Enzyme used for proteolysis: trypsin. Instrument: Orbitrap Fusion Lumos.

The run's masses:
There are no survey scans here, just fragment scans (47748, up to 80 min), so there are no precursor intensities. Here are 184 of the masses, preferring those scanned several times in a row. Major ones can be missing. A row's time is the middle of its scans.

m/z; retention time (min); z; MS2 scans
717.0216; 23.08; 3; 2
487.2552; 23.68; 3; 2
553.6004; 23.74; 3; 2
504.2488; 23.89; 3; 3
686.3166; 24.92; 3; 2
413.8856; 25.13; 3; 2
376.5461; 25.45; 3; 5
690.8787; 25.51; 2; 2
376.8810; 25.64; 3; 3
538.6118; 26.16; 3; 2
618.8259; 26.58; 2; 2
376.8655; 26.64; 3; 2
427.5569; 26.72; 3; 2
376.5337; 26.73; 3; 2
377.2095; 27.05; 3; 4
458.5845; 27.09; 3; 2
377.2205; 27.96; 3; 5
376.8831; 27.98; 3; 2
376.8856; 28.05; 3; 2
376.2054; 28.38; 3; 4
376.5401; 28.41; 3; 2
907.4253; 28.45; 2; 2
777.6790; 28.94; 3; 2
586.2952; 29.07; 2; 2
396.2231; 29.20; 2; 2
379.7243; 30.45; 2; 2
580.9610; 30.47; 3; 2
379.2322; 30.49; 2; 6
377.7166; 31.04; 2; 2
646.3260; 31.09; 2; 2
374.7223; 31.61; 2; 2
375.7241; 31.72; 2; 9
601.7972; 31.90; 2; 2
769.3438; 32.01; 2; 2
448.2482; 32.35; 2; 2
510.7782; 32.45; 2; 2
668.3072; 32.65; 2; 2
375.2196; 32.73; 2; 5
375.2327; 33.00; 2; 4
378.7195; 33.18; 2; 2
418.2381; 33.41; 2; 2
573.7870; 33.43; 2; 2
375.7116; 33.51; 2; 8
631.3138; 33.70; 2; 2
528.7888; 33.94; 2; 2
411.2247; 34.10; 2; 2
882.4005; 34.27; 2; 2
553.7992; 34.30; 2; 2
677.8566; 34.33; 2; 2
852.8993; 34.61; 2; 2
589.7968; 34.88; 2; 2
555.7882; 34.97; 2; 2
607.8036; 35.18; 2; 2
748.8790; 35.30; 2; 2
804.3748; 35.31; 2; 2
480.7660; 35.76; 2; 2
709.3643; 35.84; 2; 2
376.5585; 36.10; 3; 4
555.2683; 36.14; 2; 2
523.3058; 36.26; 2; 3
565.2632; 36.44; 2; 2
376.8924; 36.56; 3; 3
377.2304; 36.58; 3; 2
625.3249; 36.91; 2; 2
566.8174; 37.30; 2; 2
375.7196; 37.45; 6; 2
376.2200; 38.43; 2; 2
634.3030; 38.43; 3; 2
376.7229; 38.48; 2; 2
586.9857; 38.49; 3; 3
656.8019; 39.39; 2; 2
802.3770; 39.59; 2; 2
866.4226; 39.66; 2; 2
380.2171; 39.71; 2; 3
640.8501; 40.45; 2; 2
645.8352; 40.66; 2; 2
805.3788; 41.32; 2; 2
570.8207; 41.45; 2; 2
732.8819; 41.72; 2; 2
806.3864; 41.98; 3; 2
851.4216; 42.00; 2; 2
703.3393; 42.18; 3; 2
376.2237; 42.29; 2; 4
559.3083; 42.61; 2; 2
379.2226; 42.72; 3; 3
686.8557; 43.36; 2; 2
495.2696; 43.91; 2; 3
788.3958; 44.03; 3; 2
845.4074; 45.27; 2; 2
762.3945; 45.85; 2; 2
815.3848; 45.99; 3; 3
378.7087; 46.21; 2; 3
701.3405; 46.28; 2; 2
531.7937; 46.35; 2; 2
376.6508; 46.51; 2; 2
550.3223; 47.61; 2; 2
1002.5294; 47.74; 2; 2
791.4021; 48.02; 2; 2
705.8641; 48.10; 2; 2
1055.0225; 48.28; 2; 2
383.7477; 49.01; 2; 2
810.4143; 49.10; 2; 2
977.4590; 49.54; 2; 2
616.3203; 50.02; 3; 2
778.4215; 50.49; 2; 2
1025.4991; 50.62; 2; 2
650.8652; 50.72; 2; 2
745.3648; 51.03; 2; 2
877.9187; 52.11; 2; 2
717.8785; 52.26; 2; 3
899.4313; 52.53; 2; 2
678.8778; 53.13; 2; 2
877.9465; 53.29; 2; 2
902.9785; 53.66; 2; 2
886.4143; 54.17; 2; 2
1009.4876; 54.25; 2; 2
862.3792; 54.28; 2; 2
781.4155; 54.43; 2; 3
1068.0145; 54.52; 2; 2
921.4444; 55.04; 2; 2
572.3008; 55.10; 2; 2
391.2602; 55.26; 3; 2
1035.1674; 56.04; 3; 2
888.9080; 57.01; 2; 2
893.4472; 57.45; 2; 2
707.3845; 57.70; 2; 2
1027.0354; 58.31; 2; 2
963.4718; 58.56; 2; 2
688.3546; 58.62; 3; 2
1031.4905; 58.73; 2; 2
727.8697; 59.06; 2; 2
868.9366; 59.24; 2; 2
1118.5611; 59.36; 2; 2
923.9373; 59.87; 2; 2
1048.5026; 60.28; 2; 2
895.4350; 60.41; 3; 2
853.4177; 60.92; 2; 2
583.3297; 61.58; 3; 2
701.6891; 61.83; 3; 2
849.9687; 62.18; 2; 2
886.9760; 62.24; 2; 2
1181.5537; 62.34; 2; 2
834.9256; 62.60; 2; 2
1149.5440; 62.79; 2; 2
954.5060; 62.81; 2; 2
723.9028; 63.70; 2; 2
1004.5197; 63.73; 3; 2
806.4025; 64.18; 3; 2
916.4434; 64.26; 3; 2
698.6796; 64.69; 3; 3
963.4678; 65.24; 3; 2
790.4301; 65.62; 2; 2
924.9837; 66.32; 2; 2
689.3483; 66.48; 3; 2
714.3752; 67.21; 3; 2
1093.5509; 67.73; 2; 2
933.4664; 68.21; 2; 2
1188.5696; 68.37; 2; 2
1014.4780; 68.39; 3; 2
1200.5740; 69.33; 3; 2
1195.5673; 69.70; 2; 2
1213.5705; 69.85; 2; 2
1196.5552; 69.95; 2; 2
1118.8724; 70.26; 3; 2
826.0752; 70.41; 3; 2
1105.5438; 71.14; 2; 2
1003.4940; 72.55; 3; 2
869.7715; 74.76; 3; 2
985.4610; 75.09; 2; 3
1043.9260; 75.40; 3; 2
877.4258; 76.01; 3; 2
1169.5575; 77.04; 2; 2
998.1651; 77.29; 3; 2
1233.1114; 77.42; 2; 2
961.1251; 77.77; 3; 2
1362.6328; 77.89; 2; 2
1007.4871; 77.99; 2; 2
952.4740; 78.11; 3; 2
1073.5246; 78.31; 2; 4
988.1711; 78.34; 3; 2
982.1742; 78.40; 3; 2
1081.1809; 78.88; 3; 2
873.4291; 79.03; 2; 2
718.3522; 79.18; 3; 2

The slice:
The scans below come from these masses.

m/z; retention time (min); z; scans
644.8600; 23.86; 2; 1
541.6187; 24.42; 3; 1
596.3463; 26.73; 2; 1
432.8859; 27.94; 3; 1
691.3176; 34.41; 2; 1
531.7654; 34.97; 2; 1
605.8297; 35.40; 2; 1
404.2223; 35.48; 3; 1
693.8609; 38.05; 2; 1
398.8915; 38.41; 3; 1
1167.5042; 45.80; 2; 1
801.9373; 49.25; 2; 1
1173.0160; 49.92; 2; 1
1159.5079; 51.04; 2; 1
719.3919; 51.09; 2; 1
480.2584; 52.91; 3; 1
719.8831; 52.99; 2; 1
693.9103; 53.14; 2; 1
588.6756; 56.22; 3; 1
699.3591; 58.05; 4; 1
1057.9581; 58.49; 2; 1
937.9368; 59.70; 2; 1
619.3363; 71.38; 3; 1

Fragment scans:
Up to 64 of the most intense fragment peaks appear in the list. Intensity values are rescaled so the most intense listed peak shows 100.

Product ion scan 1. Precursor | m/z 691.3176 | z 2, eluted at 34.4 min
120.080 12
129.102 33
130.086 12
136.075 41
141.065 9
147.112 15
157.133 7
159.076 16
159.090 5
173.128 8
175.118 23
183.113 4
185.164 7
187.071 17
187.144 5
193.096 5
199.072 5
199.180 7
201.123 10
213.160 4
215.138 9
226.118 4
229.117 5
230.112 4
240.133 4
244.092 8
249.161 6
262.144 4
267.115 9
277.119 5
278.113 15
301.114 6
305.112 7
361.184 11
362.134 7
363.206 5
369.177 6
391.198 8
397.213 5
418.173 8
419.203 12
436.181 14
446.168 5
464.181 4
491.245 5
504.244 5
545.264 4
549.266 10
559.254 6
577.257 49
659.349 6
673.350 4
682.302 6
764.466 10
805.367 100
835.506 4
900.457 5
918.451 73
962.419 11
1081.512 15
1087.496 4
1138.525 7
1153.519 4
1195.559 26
Marked peaks: y1 +R at 175.118, y3 +GE at 361.184, y8 at 918.451, y9 +Y at 1081.512, y10 +G at 1138.525, y11 +G at 1195.559, b2 +GE at 187.071, b3 +G at 244.092, b4 +G at 301.114, b5 +Y at 464.181, b6 +L at 577.257, b8 +IN[Deamidated] at 805.367, b5-H2O at 446.168, b6-H2O at 559.254, a2 at 159.076, a5 at 436.181, a6 at 549.266, precursor-H2O 2+ at 682.302, internal IN[Deamidated]-CO at 201.123, internal IN[Deamidated] at 229.117, internal GGY at 278.113, internal GGYL at 391.198, immonium Y at 136.075
Ranking:
- GEGGYLIN[Deamidated]SEGER (firm)

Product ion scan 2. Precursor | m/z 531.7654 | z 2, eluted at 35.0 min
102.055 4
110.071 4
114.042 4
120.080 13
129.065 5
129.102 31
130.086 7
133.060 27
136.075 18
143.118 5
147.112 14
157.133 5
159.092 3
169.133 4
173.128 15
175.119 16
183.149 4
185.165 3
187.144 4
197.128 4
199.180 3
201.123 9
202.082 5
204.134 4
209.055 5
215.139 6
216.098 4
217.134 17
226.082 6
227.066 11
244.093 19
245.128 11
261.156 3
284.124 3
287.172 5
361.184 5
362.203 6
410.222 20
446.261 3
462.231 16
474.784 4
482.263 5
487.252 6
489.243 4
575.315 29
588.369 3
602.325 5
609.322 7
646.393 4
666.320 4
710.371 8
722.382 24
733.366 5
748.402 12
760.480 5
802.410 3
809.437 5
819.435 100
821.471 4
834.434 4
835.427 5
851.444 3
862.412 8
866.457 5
Marked peaks: y1 +R at 175.119, y3 +GE at 361.184, y4 +T at 462.231, y5 +L at 575.315, y6 +F at 722.382, y7 +P at 819.435, y7 2+ at 410.222, b2 +DQ at 244.093, y7-NH3 at 802.410, b2-H2O at 226.082, b2-NH3 at 227.066, a2 at 216.098, internal LT-CO at 187.144, internal LT-H2O at 197.128, internal LT at 215.139, internal PF-CO at 217.134, internal PF at 245.128, immonium E at 102.055, immonium F at 120.080
Ranking:
- DQPFLTGER (firm)

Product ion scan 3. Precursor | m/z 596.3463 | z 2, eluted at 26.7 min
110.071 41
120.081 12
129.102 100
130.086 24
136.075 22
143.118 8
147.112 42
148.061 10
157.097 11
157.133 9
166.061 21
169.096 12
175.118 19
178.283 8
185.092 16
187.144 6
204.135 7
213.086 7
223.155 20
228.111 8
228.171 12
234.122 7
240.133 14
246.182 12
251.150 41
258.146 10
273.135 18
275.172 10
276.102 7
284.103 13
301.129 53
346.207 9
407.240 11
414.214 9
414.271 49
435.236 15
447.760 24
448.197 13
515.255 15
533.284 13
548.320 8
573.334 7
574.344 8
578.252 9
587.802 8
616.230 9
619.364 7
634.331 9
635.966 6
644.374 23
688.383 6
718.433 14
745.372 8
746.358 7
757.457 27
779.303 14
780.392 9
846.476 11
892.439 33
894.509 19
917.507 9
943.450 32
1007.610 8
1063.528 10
Marked peaks: y1 +K at 147.112, y2 +Q at 275.172, y3 +A at 346.207, y5 +VQ at 573.334, y6 +A at 644.374, y7 +I at 757.457, y8 +H at 894.509, y8 2+ at 447.760, y9 +L at 1007.610, b2 +SP at 185.092, b4 +LH at 435.236, b5 +I at 548.320, b6 +A at 619.364, b7 +V at 718.433, b8 +Q at 846.476, b9 +A at 917.507, y1-H2O at 129.102, y1-NH3 at 130.086, y2-NH3 at 258.146, a2 at 157.097, a4 at 407.240, immonium H at 110.071
Ranking:
- SPLHIAVQAQK (firm)

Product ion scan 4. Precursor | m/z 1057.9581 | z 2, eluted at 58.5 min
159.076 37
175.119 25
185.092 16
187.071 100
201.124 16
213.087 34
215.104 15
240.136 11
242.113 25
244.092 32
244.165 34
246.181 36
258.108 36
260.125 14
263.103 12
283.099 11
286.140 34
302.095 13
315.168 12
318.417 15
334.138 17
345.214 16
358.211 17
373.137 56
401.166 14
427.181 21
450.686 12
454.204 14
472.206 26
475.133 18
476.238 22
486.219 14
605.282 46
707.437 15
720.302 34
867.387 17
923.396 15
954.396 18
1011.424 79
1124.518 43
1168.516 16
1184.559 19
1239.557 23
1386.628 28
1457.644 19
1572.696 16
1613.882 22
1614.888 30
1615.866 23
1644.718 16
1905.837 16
Marked peaks: y2 +VK at 246.181, y4 +DD at 476.238, y5 +E at 605.282, y6 +D at 720.302, y7 +F at 867.387, y8 +S at 954.396, y9 +G at 1011.424, y10 +I at 1124.518, y11 +D at 1239.557, y12 +F at 1386.628, y13 +A at 1457.644, y14 +D at 1572.696, b2 +GE at 187.071, b3 +V at 286.140, b4 +N[Deamidated] at 401.166, b5 +A at 472.206, a2 at 159.076, internal VN[Deamidated] at 215.104, internal N[Deamidated]AA at 258.108, internal FD at 263.103, internal DAF at 334.138, internal N[Deamidated]AAD at 373.137, internal DEDD at 475.133
Ranking:
- GEVN[Deamidated]AADAFDIGSFDEDDVK (good)

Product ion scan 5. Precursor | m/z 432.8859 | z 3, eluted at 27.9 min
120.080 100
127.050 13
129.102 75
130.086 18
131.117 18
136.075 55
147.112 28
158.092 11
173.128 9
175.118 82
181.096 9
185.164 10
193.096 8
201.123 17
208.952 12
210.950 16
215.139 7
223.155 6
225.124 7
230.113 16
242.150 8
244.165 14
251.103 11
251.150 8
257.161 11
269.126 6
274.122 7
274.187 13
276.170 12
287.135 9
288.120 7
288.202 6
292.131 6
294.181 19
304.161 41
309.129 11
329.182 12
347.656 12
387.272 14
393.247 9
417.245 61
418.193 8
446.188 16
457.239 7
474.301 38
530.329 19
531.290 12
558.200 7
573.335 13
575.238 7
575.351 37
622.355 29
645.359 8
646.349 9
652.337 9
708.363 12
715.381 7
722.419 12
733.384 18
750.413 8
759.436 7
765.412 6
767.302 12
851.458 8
Marked peaks: y1 +R at 175.118, y2 +V at 274.187, y3 +L at 387.272, y4 +S at 474.301, y5 +T at 575.351, y6 +F at 722.419, y7 +E at 851.458, b3 +GNH at 309.129, b4 +H at 446.188, b5 +E at 575.238, b5 2+ at 288.120, y1-NH3 at 158.092, y2-NH3 at 257.161, b5-NH3 at 558.200, a4 at 418.193, immonium F at 120.080
Ranking:
- GNHHEFTSLVR (firm)

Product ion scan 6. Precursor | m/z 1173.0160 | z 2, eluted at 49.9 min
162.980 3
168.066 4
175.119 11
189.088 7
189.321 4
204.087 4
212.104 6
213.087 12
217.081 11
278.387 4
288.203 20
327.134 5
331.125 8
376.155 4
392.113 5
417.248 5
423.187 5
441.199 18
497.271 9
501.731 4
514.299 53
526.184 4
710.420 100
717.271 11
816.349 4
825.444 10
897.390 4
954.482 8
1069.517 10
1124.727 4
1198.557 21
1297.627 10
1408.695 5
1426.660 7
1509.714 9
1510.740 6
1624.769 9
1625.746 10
Marked peaks: y1 +R at 175.119, y2 +I at 288.203, y3 +E at 417.248, y4 +P at 514.299, y6 +PV at 710.420, y7 +D at 825.444, y8 +E at 954.482, y9 +D at 1069.517, y10 +E at 1198.557, y11 +V at 1297.627, y12 +E at 1426.660, y4-NH3 at 497.271, y13-CH4SO at 1509.714, internal N[Deamidated]P at 213.087, internal LDM[Oxidation] at 376.155, internal DM[Oxidation]E at 392.113, internal N[Deamidated]PDL at 441.199, internal PDLDM[Oxidation]E at 717.271
Ranking:
- VDN[Deamidated]PDLDM[Oxidation]EVEDEDPVPEIR via the M+2 peak (good)

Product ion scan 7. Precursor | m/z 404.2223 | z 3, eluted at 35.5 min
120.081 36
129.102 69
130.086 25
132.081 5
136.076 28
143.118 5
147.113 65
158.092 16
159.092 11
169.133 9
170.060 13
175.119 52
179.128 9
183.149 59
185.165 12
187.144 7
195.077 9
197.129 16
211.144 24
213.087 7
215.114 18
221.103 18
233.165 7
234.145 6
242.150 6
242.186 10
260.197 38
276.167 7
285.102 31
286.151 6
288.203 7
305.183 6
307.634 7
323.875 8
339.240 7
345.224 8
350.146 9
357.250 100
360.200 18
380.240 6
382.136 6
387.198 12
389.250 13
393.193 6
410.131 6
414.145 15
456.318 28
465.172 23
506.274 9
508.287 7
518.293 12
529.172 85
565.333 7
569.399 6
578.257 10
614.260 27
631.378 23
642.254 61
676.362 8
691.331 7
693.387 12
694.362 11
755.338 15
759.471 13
Marked peaks: y1 +K at 147.113, y2 +L at 260.197, y3 +P at 357.250, y3 2+ at 179.128, y4 +V at 456.318, y5 +L at 569.399, b2 +M[Oxidation]H at 285.102, b3 +E at 414.145, b4 +D at 529.172, b5 +I at 642.254, b6 +L at 755.338, y1-H2O at 129.102, y1-NH3 at 130.086, y2-H2O at 242.186, y3-H2O at 339.240, b2-CH4SO at 221.103, b3-CH4SO at 350.146, b4-CH4SO at 465.172, b5-CH4SO at 578.257, a5 at 614.260, internal HED at 382.136
Ranking:
- M[Oxidation]HEDILVPLK (firm)

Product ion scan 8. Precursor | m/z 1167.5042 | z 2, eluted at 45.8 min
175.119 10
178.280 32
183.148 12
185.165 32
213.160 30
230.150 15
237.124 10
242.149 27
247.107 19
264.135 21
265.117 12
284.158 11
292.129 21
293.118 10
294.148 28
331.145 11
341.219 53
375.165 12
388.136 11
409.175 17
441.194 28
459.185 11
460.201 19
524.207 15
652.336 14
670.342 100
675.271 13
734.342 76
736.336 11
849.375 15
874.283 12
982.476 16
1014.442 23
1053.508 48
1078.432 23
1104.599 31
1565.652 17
Marked peaks: y2 +M[Oxidation]K at 294.148, y3 +D at 409.175, y4 +N[Deamidated] at 524.207, y6 +PL at 734.342, y7 +D at 849.375, y10 +GGD at 1078.432, b2 +VL at 213.160, b3 +Q at 341.219, y2-CH4SO at 230.150, y4-CH4SO at 460.201, y6-CH4SO at 670.342, y10-CH4SO at 1014.442, a2 at 185.165, internal EEE at 388.136
Ranking:
- VLQYTTYEEEGGDDPLN[Deamidated]DM[Oxidation]K (good)

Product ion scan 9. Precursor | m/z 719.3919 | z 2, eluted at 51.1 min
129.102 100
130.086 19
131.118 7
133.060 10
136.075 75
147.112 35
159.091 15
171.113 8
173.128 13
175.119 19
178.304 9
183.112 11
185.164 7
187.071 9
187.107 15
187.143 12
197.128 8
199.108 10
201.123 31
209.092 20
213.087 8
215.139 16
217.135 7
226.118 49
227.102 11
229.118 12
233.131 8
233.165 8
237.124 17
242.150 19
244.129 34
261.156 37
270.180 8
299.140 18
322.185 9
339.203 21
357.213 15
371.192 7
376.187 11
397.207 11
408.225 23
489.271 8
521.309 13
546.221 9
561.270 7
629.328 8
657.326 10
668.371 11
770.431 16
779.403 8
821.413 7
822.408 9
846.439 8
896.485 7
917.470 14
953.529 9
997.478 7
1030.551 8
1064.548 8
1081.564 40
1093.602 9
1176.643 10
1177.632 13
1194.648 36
Marked peaks: y1 +K at 147.112, y2 +N at 261.156, y3 +F at 408.225, y4 +L at 521.309, y5 +F at 668.371, y7 +DL at 896.485, y9 +GQ at 1081.564, y10 +L at 1194.648, b2 +DK at 244.129, b3 +L at 357.213, b6 +GQD at 657.326, b8 +LF at 917.470, b9 +L at 1030.551, b10 +F at 1177.632, y1-H2O at 129.102, y1-NH3 at 130.086, y9-NH3 at 1064.548, y10-H2O at 1176.643, b2-H2O at 226.118, b2-NH3 at 227.102, b3-H2O at 339.203, b4-NH3 at 397.207, a6 at 629.328, internal LG at 171.113, internal DL-CO at 201.123, internal DL at 229.118, internal DLF at 376.187, internal DLFL at 489.271
Ranking:
- DKLGQDLFLFNK (firm)

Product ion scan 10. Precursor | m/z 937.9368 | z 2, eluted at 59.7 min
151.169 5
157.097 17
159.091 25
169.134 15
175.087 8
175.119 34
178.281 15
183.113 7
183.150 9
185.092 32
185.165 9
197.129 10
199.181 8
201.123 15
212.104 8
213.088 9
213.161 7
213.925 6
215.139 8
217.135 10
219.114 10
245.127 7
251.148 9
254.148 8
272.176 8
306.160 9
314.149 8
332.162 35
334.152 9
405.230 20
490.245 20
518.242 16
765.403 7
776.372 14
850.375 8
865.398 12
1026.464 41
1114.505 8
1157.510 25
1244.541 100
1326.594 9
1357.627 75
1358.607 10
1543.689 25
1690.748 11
Marked peaks: y1 +R at 175.119, y3 +MV at 405.230, y6 +QQD at 776.372, y8 +SY at 1026.464, y9 +M at 1157.510, y10 +S at 1244.541, y11 +L at 1357.627, y12 +W at 1543.689, y13 +F at 1690.748, b2 +SP at 185.092, b3 +F at 332.162, b4 +W at 518.242, b3-H2O at 314.149, a2 at 157.097, a4 at 490.245, internal LS-H2O at 183.113, internal LS at 201.123, internal PF-CO at 217.135, internal PF at 245.127, immonium W at 159.091
Ranking:
- SPFWLSMSYQQDMVR (firm)

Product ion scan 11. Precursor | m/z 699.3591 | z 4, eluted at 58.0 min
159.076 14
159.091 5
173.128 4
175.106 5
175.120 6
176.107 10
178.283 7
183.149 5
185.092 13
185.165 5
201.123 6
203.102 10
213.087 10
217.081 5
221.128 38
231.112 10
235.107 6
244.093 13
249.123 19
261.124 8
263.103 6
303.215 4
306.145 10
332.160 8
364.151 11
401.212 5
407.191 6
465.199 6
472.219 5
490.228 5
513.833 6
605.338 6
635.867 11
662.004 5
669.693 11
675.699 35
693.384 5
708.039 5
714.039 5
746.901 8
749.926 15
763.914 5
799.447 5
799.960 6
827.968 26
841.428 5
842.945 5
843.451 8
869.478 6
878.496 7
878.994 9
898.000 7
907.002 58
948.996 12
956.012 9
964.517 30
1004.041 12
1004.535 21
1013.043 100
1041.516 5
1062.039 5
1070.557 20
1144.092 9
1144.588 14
Marked peaks: y8 2+ at 513.833, y10 2+ +ED at 635.867, y11 2+ +N[Deamidated] at 693.384, y12 2+ +I at 749.926, y15 2+ +SGI at 878.496, y16 2+ +G at 907.002, y17 2+ +D at 964.517, y18 2+ +P at 1013.043, y18 3+ at 675.699, y19 2+ +D at 1070.557, y19 3+ at 714.039, y20 2+ +F at 1144.092, b2 +SA at 159.076, b3 +F at 306.145, b4 +T at 407.191, y2-NH3 at 261.124, y16-H2O 2+ at 898.000, y17-NH3 2+ at 956.012, y18-H2O 2+ at 1004.041, y18-NH3 2+ at 1004.535, y19-NH3 2+ at 1062.039, b5-H2O at 490.228, internal TT-CO at 175.106, internal DP-CO at 185.092, internal TT at 203.102, internal DP at 213.087, internal FT-CO at 221.128, internal FT-H2O at 231.112, internal FD-CO at 235.107, internal FT at 249.123, internal FD at 263.103, internal TFD at 364.151, internal TTFD at 465.199, y15 2+ 13C at 878.994, y20 2+ 13C at 1144.588
Ranking:
- SAFTTFDPDGSGIIN[Deamidated]EDRLRPLLMK (firm)

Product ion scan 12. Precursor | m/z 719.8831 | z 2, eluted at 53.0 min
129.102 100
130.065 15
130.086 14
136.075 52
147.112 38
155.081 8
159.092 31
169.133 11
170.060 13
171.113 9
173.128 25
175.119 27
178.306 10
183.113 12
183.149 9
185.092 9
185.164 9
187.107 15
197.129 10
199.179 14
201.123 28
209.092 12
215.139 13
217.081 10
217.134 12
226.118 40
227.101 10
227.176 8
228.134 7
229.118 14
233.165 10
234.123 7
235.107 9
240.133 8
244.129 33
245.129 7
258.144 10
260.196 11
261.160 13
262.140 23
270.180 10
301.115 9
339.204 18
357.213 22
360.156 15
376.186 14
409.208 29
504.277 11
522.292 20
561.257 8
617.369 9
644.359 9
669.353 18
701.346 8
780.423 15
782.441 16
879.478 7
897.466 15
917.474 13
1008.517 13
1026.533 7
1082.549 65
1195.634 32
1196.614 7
Relative to scan 9, the neutral mass is about 0.98 Da heavier. Shared peaks include scan 9's b2, b3, b8 and y1. Moved by the same mass: scan 9's y2 to 262.140, y3 to 409.208, y4 to 522.292, y5 to 669.353, y7 to 897.466.
Marked peaks: y1 +K at 147.112, y2 +N[Deamidated] at 262.140, y3 +F at 409.208, y4 +L at 522.292, y5 +F at 669.353, y6 +L at 782.441, y7 +D at 897.466, y9 +GQ at 1082.549, y10 +L at 1195.634, b2 +DK at 244.129, b3 +L at 357.213, b8 at 917.474, y1-H2O at 129.102, y1-NH3 at 130.086, b2-H2O at 226.118, b2-NH3 at 227.101, b3-H2O at 339.204, internal GQD at 301.115, internal DLF at 376.186
Ranking:
- DKLGQDLFLFN[Deamidated]K (firm)

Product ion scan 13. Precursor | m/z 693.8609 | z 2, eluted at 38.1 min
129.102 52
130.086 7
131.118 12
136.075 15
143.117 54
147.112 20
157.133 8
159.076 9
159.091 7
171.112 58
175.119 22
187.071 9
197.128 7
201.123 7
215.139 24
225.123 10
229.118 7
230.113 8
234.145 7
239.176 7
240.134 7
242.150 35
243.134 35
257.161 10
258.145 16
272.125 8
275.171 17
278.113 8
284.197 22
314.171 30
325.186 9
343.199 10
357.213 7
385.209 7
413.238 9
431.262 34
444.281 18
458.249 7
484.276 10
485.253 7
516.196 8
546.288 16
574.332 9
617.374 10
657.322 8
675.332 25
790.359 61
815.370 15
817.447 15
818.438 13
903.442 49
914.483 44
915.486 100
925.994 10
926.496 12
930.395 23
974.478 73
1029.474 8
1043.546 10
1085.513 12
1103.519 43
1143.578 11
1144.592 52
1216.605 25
Marked peaks: y1 +K at 147.112, y2 +Q at 275.171, y4 +GV at 431.262, y5 +D at 546.288, y6 +E at 675.332, y7 +D at 790.359, y8 +I at 903.442, y9 +A at 974.478, y10 +E at 1103.519, y11 +L at 1216.605, b2 +AV at 171.112, b3 +L at 284.197, b4 +E at 413.238, b5 +A at 484.276, y1-H2O at 129.102, y1-NH3 at 130.086, y2-H2O at 257.161, y2-NH3 at 258.145, y3-NH3 at 357.213, y6-H2O at 657.322, y10-H2O at 1085.513, a2 at 143.117, internal ID-CO at 201.123, internal LE-CO at 215.139, internal LE-H2O at 225.123, internal ID at 229.118, internal LE at 243.134, internal DGV at 272.125, internal LEA at 314.171
Ranking:
- AVLEAIDEDGVQK (firm)

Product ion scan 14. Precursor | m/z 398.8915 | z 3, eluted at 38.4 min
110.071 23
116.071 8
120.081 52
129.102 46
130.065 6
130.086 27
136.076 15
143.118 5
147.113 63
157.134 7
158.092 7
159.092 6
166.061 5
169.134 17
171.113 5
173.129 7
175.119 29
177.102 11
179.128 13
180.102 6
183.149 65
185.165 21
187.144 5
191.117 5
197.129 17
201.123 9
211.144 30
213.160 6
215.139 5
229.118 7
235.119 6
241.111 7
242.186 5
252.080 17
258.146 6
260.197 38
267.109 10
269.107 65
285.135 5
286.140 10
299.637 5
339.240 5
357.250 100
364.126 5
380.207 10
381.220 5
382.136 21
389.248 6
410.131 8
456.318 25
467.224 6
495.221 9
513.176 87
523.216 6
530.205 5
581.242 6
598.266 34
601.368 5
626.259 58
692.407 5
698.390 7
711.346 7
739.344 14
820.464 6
Relative to scan 7, the neutral mass is about 15.99 Da lighter. Shared peaks include scan 7's y1, y2, y3, y3 2+ and y4. Moved by the same mass: that scan's b2 to 269.107, b4 to 513.176, b5 to 626.259, b6 to 739.344.
Marked peaks: y1 +K at 147.113, y2 +L at 260.197, y3 +P at 357.250, y3 2+ at 179.128, y4 +V at 456.318, b2 +MH at 269.107, b4 +ED at 513.176, b5 +I at 626.259, b6 +L at 739.344, y1-H2O at 129.102, y1-NH3 at 130.086, y2-H2O at 242.186, y3-H2O at 339.240, a2 at 241.111, a5 at 598.266, a6 at 711.346, internal VP-CO at 169.134, internal PL-CO at 183.149, internal LV-CO at 185.165, internal VP at 197.129, internal DI-CO at 201.123, internal PL at 211.144, internal LV at 213.160, internal DI at 229.118, internal HE at 267.109, internal HED-H2O at 364.126, internal HED at 382.136, internal HEDI at 495.221, immonium H at 110.071
Ranking:
- MHEDILVPLK (firm)

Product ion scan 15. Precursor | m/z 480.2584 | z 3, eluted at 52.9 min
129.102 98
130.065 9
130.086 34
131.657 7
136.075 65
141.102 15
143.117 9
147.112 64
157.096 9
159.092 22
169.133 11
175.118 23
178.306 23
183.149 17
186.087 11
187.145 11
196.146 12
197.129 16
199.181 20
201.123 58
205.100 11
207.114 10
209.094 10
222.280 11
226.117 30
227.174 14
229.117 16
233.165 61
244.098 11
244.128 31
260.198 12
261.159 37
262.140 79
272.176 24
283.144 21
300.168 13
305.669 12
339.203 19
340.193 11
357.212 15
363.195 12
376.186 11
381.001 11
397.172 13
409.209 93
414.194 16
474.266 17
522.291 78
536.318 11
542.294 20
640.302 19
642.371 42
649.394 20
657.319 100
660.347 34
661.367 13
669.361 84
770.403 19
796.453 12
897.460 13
The same neutral mass as scan 12, at another charge and at about the same time. Recurring here: that scan's b2, b3, y1, y2, y3, y4 and y5.
Marked peaks: y1 +K at 147.112, y2 +N[Deamidated] at 262.140, y3 +F at 409.209, y4 +L at 522.291, y5 +F at 669.361, b2 +DK at 244.128, b3 +L at 357.212, b5 +GQ at 542.294, b6 +D at 657.319, b7 +L at 770.403, y1-H2O at 129.102, y1-NH3 at 130.086, b2-H2O at 226.117, b3-H2O at 339.203, internal GQ at 186.087, internal DL-CO at 201.123, internal DL at 229.117, internal LF-CO at 233.165, internal LF at 261.159, internal DLF at 376.186
Ranking:
- DKLGQDLFLFN[Deamidated]K (firm)

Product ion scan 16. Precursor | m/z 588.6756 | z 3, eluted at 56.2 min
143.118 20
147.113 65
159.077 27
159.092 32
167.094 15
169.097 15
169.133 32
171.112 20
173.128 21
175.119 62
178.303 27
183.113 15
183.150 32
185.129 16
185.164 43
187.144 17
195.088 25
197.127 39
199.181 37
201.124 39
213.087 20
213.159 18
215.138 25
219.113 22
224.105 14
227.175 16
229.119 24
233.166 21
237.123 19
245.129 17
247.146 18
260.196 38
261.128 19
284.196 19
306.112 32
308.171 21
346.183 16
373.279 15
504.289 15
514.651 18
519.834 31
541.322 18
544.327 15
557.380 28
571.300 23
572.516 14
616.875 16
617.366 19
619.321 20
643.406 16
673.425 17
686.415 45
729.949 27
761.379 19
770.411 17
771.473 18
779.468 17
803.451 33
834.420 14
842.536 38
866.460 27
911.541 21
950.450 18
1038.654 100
Marked peaks: y1 +K at 147.113, y2 +L at 260.196, y3 +I at 373.279, y3 2+ at 187.144, y8 at 842.536, y10 +PV at 1038.654, y10 2+ at 519.834, y12 2+ +GH at 616.875, y13 2+ +L at 673.425, y14 2+ +L at 729.949, b2 +GT at 159.077, b3 +M[Oxidation] at 306.112, b6-H2O at 571.300, internal LLG at 284.196, internal LGH at 308.171
Ranking:
- GTM[Oxidation]LLGHPVADLAVILK (firm)

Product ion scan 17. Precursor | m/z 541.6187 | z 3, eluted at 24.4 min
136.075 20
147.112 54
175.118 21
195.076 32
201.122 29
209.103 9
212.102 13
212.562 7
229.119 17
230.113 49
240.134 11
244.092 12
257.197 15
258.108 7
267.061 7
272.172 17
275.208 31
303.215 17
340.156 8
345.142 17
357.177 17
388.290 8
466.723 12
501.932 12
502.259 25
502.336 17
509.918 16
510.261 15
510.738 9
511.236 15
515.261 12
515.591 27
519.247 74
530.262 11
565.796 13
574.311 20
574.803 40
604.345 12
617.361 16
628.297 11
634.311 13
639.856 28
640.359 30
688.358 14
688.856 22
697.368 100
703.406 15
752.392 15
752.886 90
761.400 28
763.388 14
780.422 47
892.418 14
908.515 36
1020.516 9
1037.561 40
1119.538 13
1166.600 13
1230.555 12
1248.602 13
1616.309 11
Marked peaks: y1 +K at 147.112, y2 +K at 275.208, y3 +L at 388.290, y4 +N at 502.336, y5 +D at 617.361, y6 +Y at 780.422, y7 +K at 908.515, y8 +E at 1037.561, y10 2+ +LQ at 639.856, y11 2+ +D at 697.368, y12 2+ +Q at 761.400, b2 +TQ at 230.113, b3 +D at 345.142, y2-H2O at 257.197, y6-NH3 at 763.388, y9-H2O 2+ at 574.311, y9-NH3 2+ at 574.803, y11-H2O 2+ at 688.358, y11-NH3 2+ at 688.856, y12-H2O 2+ at 752.392, y12-NH3 2+ at 752.886, b2-H2O at 212.102, internal DL-CO at 201.122, internal DL at 229.119, internal QD at 244.092, internal QE at 258.108, internal QDL at 357.177, immonium Y at 136.075, y10 2+ 13C at 640.359
Ranking:
- TQDLQEKYDNLKK (firm)

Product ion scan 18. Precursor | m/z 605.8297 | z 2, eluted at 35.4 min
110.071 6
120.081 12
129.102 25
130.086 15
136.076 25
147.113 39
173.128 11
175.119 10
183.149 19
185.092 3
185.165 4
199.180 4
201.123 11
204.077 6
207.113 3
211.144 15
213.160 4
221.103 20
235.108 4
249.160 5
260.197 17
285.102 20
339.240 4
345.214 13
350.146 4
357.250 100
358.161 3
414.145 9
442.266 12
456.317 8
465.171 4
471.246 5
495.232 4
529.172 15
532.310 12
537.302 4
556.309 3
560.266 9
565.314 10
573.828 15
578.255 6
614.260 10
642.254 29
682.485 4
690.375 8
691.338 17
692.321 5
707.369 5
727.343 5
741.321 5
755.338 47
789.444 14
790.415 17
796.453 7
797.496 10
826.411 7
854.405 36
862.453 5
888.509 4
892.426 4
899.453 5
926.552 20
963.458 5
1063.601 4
The same neutral mass as scan 7, in a different charge state and at about the same time. Recurring here: that scan's b3, b4, b5, b6, y1, y2, y3 and y4.
Marked peaks: y1 +K at 147.113, y2 +L at 260.197, y3 +P at 357.250, y4 +V at 456.317, y6 +IL at 682.485, y8 +ED at 926.552, y9 2+ +H at 532.310, b2 +M[Oxidation]H at 285.102, b3 +E at 414.145, b4 +D at 529.172, b5 +I at 642.254, b6 +L at 755.338, b7 +V at 854.405, y1-H2O at 129.102, y1-NH3 at 130.086, y3-H2O at 339.240, b2-CH4SO at 221.103, b3-CH4SO at 350.146, b4-CH4SO at 465.171, b5-CH4SO at 578.255, b6-CH4SO at 691.338, a5 at 614.260, a6 at 727.343, a7 at 826.411, precursor-CH4SO 2+ at 573.828, internal PL-CO at 183.149, internal LV-CO at 185.165, internal PL at 211.144, internal LV at 213.160, internal EDI at 358.161, internal EDIL at 471.246, immonium H at 110.071
Ranking:
- M[Oxidation]HEDILVPLK (firm)

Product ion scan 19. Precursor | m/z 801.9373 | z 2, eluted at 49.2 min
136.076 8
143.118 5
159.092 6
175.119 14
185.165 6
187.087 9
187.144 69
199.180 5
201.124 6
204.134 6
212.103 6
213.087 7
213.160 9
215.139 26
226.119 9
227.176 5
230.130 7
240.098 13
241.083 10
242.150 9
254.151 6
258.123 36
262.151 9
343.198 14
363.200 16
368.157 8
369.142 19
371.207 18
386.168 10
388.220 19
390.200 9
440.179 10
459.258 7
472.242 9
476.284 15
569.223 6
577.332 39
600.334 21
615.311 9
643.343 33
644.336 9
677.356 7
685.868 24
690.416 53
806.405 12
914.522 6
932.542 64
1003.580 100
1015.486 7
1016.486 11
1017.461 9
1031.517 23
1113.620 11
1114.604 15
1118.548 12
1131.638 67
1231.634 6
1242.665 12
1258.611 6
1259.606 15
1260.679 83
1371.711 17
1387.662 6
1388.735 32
Marked peaks: -
Ranking: unknown

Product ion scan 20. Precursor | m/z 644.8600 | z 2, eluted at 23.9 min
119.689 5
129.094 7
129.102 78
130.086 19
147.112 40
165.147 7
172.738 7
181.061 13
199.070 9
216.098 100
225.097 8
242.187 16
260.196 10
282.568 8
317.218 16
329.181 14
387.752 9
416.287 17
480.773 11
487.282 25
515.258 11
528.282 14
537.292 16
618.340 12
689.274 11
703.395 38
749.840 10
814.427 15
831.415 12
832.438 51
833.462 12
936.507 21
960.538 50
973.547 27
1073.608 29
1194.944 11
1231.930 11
Marked peaks: y1 +K at 147.112, y2 +L at 260.196, y3 +G at 317.218, y4 +V at 416.287, y7 +GTE at 703.395, y8 +E at 832.438, y9 +K at 960.538, y9 2+ at 480.773, y10 +I at 1073.608, b2 +SQ at 216.098, b3 +I at 329.181, b10 2+ at 515.258, y1-H2O at 129.102, y1-NH3 at 130.086, y2-H2O at 242.187, y8-H2O at 814.427, b2-NH3 at 199.070
Ranking:
- SQIKEGTEVGLK (firm)

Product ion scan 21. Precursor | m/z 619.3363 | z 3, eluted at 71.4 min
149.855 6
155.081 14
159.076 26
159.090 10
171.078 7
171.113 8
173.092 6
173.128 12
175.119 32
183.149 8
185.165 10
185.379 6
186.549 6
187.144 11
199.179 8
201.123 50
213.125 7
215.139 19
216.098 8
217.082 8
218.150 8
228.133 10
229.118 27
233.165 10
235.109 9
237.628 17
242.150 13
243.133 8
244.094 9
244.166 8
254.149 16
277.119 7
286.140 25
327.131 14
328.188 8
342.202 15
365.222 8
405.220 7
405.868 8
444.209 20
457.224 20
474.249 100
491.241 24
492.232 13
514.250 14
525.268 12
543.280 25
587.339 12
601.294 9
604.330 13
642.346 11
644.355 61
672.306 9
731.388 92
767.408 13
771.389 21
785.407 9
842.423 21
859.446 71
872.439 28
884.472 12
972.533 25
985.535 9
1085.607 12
Marked peaks: y1 +R at 175.119, y4 +PMA at 474.249, y4 2+ at 237.628, y5 +I at 587.339, y6 +G at 644.355, y7 +S at 731.388, y8 +Q at 859.446, y9 +L at 972.533, y10 +I at 1085.607, b2 +SA at 159.076, b5 +VDA at 444.209, b6 +V at 543.280, b7 +V at 642.346, b8 +E at 771.389, b9 +I at 884.472, y4-NH3 at 457.224, y4-NH3 2+ at 229.118, y8-NH3 at 842.423, b6-H2O at 525.268, internal AV at 171.113, internal EI-CO at 215.139, internal QS at 216.098, internal LQ at 242.150, internal EI at 243.133, internal AVD at 286.140, internal VVE at 328.188, internal VEI at 342.202
Ranking:
- SAVDAVVEILQSGIPMAR (firm)

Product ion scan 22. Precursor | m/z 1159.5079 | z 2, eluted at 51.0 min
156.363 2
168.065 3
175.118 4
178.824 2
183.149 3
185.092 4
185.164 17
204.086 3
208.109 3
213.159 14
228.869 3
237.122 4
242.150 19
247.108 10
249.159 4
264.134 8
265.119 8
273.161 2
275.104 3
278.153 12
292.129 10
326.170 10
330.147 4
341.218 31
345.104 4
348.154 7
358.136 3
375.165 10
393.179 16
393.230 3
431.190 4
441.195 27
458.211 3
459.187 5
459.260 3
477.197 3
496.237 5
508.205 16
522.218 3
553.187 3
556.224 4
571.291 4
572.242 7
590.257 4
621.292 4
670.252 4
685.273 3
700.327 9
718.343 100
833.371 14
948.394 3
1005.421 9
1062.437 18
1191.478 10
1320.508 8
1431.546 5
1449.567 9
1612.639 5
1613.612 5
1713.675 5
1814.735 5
Relative to scan 8, this peptide measures about 15.99 Da lighter. Recurring here: that scan's b2 and b3. Shifted by that mass: scan 8's y2 to 278.153, y3 to 393.179, y4 to 508.205, y6 to 718.343, y7 to 833.371.
Marked peaks: y2 +MK at 278.153, y3 +D at 393.179, y4 +N[Deamidated] at 508.205, y5 +L at 621.292, y6 +P at 718.343, y7 +D at 833.371, y8 +D at 948.394, y9 +G at 1005.421, y10 +G at 1062.437, y11 +E at 1191.478, y12 +E at 1320.508, y13 +E at 1449.567, y14 +Y at 1612.639, y15 +T at 1713.675, y16 +T at 1814.735, b2 +VL at 213.159, b3 +Q at 341.218, y3-H2O at 375.165, y6-H2O at 700.327, y13-H2O at 1431.546, a2 at 185.164, internal YT-CO at 237.122, internal LQ at 242.150, internal YT-H2O at 247.108, internal QY-CO at 264.134, internal YT at 265.119, internal QY at 292.129, internal DPL at 326.170, internal GGDD at 345.104, internal DDPL at 441.195
Ranking:
- VLQYTTYEEEGGDDPLN[Deamidated]DMK (firm)

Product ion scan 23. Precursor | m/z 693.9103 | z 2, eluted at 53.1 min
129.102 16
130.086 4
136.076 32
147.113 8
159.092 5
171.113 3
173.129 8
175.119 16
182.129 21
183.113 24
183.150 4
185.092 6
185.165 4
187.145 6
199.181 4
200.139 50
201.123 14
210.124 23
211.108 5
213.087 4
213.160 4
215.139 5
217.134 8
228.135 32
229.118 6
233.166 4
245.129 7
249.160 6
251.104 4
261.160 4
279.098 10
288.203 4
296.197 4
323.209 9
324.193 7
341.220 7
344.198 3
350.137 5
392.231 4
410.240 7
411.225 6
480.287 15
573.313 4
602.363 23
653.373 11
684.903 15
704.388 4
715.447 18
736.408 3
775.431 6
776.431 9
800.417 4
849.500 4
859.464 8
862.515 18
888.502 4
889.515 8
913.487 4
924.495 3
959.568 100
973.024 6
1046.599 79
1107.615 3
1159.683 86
Marked peaks: y2 +VR[Methyl] at 288.203, y5 +SQV at 602.363, y6 +I at 715.447, y7 +F at 862.515, y8 +P at 959.568, y8 2+ at 480.287, y9 +S at 1046.599, y10 +I at 1159.683, b2 +QV at 228.135, b3 +I at 341.220, b2-H2O at 210.124, b2-NH3 at 211.108, b3-H2O at 323.209, b3-NH3 at 324.193, b4-H2O at 410.240, b4-NH3 at 411.225, a2 at 200.139, precursor-H2O 2+ at 684.903, internal IS-CO at 173.129, internal IS-H2O at 183.113, internal SP at 185.092, internal VI-CO at 185.165, internal IS at 201.123, internal VI at 213.160, internal PF-CO at 217.134, internal FI-CO at 233.166, internal PF at 245.129, internal FI at 261.160
Ranking:
- QVISPFISQVVR[Methyl] (speculative)

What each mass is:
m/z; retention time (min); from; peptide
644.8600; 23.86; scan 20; SQIKEGTEVGLK
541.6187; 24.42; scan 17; TQDLQEKYDNLKK
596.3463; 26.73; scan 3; SPLHIAVQAQK
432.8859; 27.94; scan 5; GNHHEFTSLVR
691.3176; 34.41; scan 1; GEGGYLIN[Deamidated]SEGER
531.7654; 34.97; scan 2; DQPFLTGER
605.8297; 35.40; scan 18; M[Oxidation]HEDILVPLK
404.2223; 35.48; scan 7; M[Oxidation]HEDILVPLK
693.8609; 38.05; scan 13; AVLEAIDEDGVQK
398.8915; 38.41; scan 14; MHEDILVPLK
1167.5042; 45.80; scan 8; VLQYTTYEEEGGDDPLN[Deamidated]DM[Oxidation]K
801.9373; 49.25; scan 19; unassigned
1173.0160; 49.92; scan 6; VDN[Deamidated]PDLDM[Oxidation]EVEDEDPVPEIR via the M+2 peak
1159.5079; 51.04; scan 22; VLQYTTYEEEGGDDPLN[Deamidated]DMK
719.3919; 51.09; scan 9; DKLGQDLFLFNK
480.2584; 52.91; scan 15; DKLGQDLFLFN[Deamidated]K
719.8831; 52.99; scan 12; DKLGQDLFLFN[Deamidated]K
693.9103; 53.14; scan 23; QVISPFISQVVR[Methyl] (only a guess)
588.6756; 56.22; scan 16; GTM[Oxidation]LLGHPVADLAVILK
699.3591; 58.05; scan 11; SAFTTFDPDGSGIIN[Deamidated]EDRLRPLLMK
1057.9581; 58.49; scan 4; GEVN[Deamidated]AADAFDIGSFDEDDVK
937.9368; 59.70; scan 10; SPFWLSMSYQQDMVR
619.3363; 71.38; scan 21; SAVDAVVEILQSGIPMAR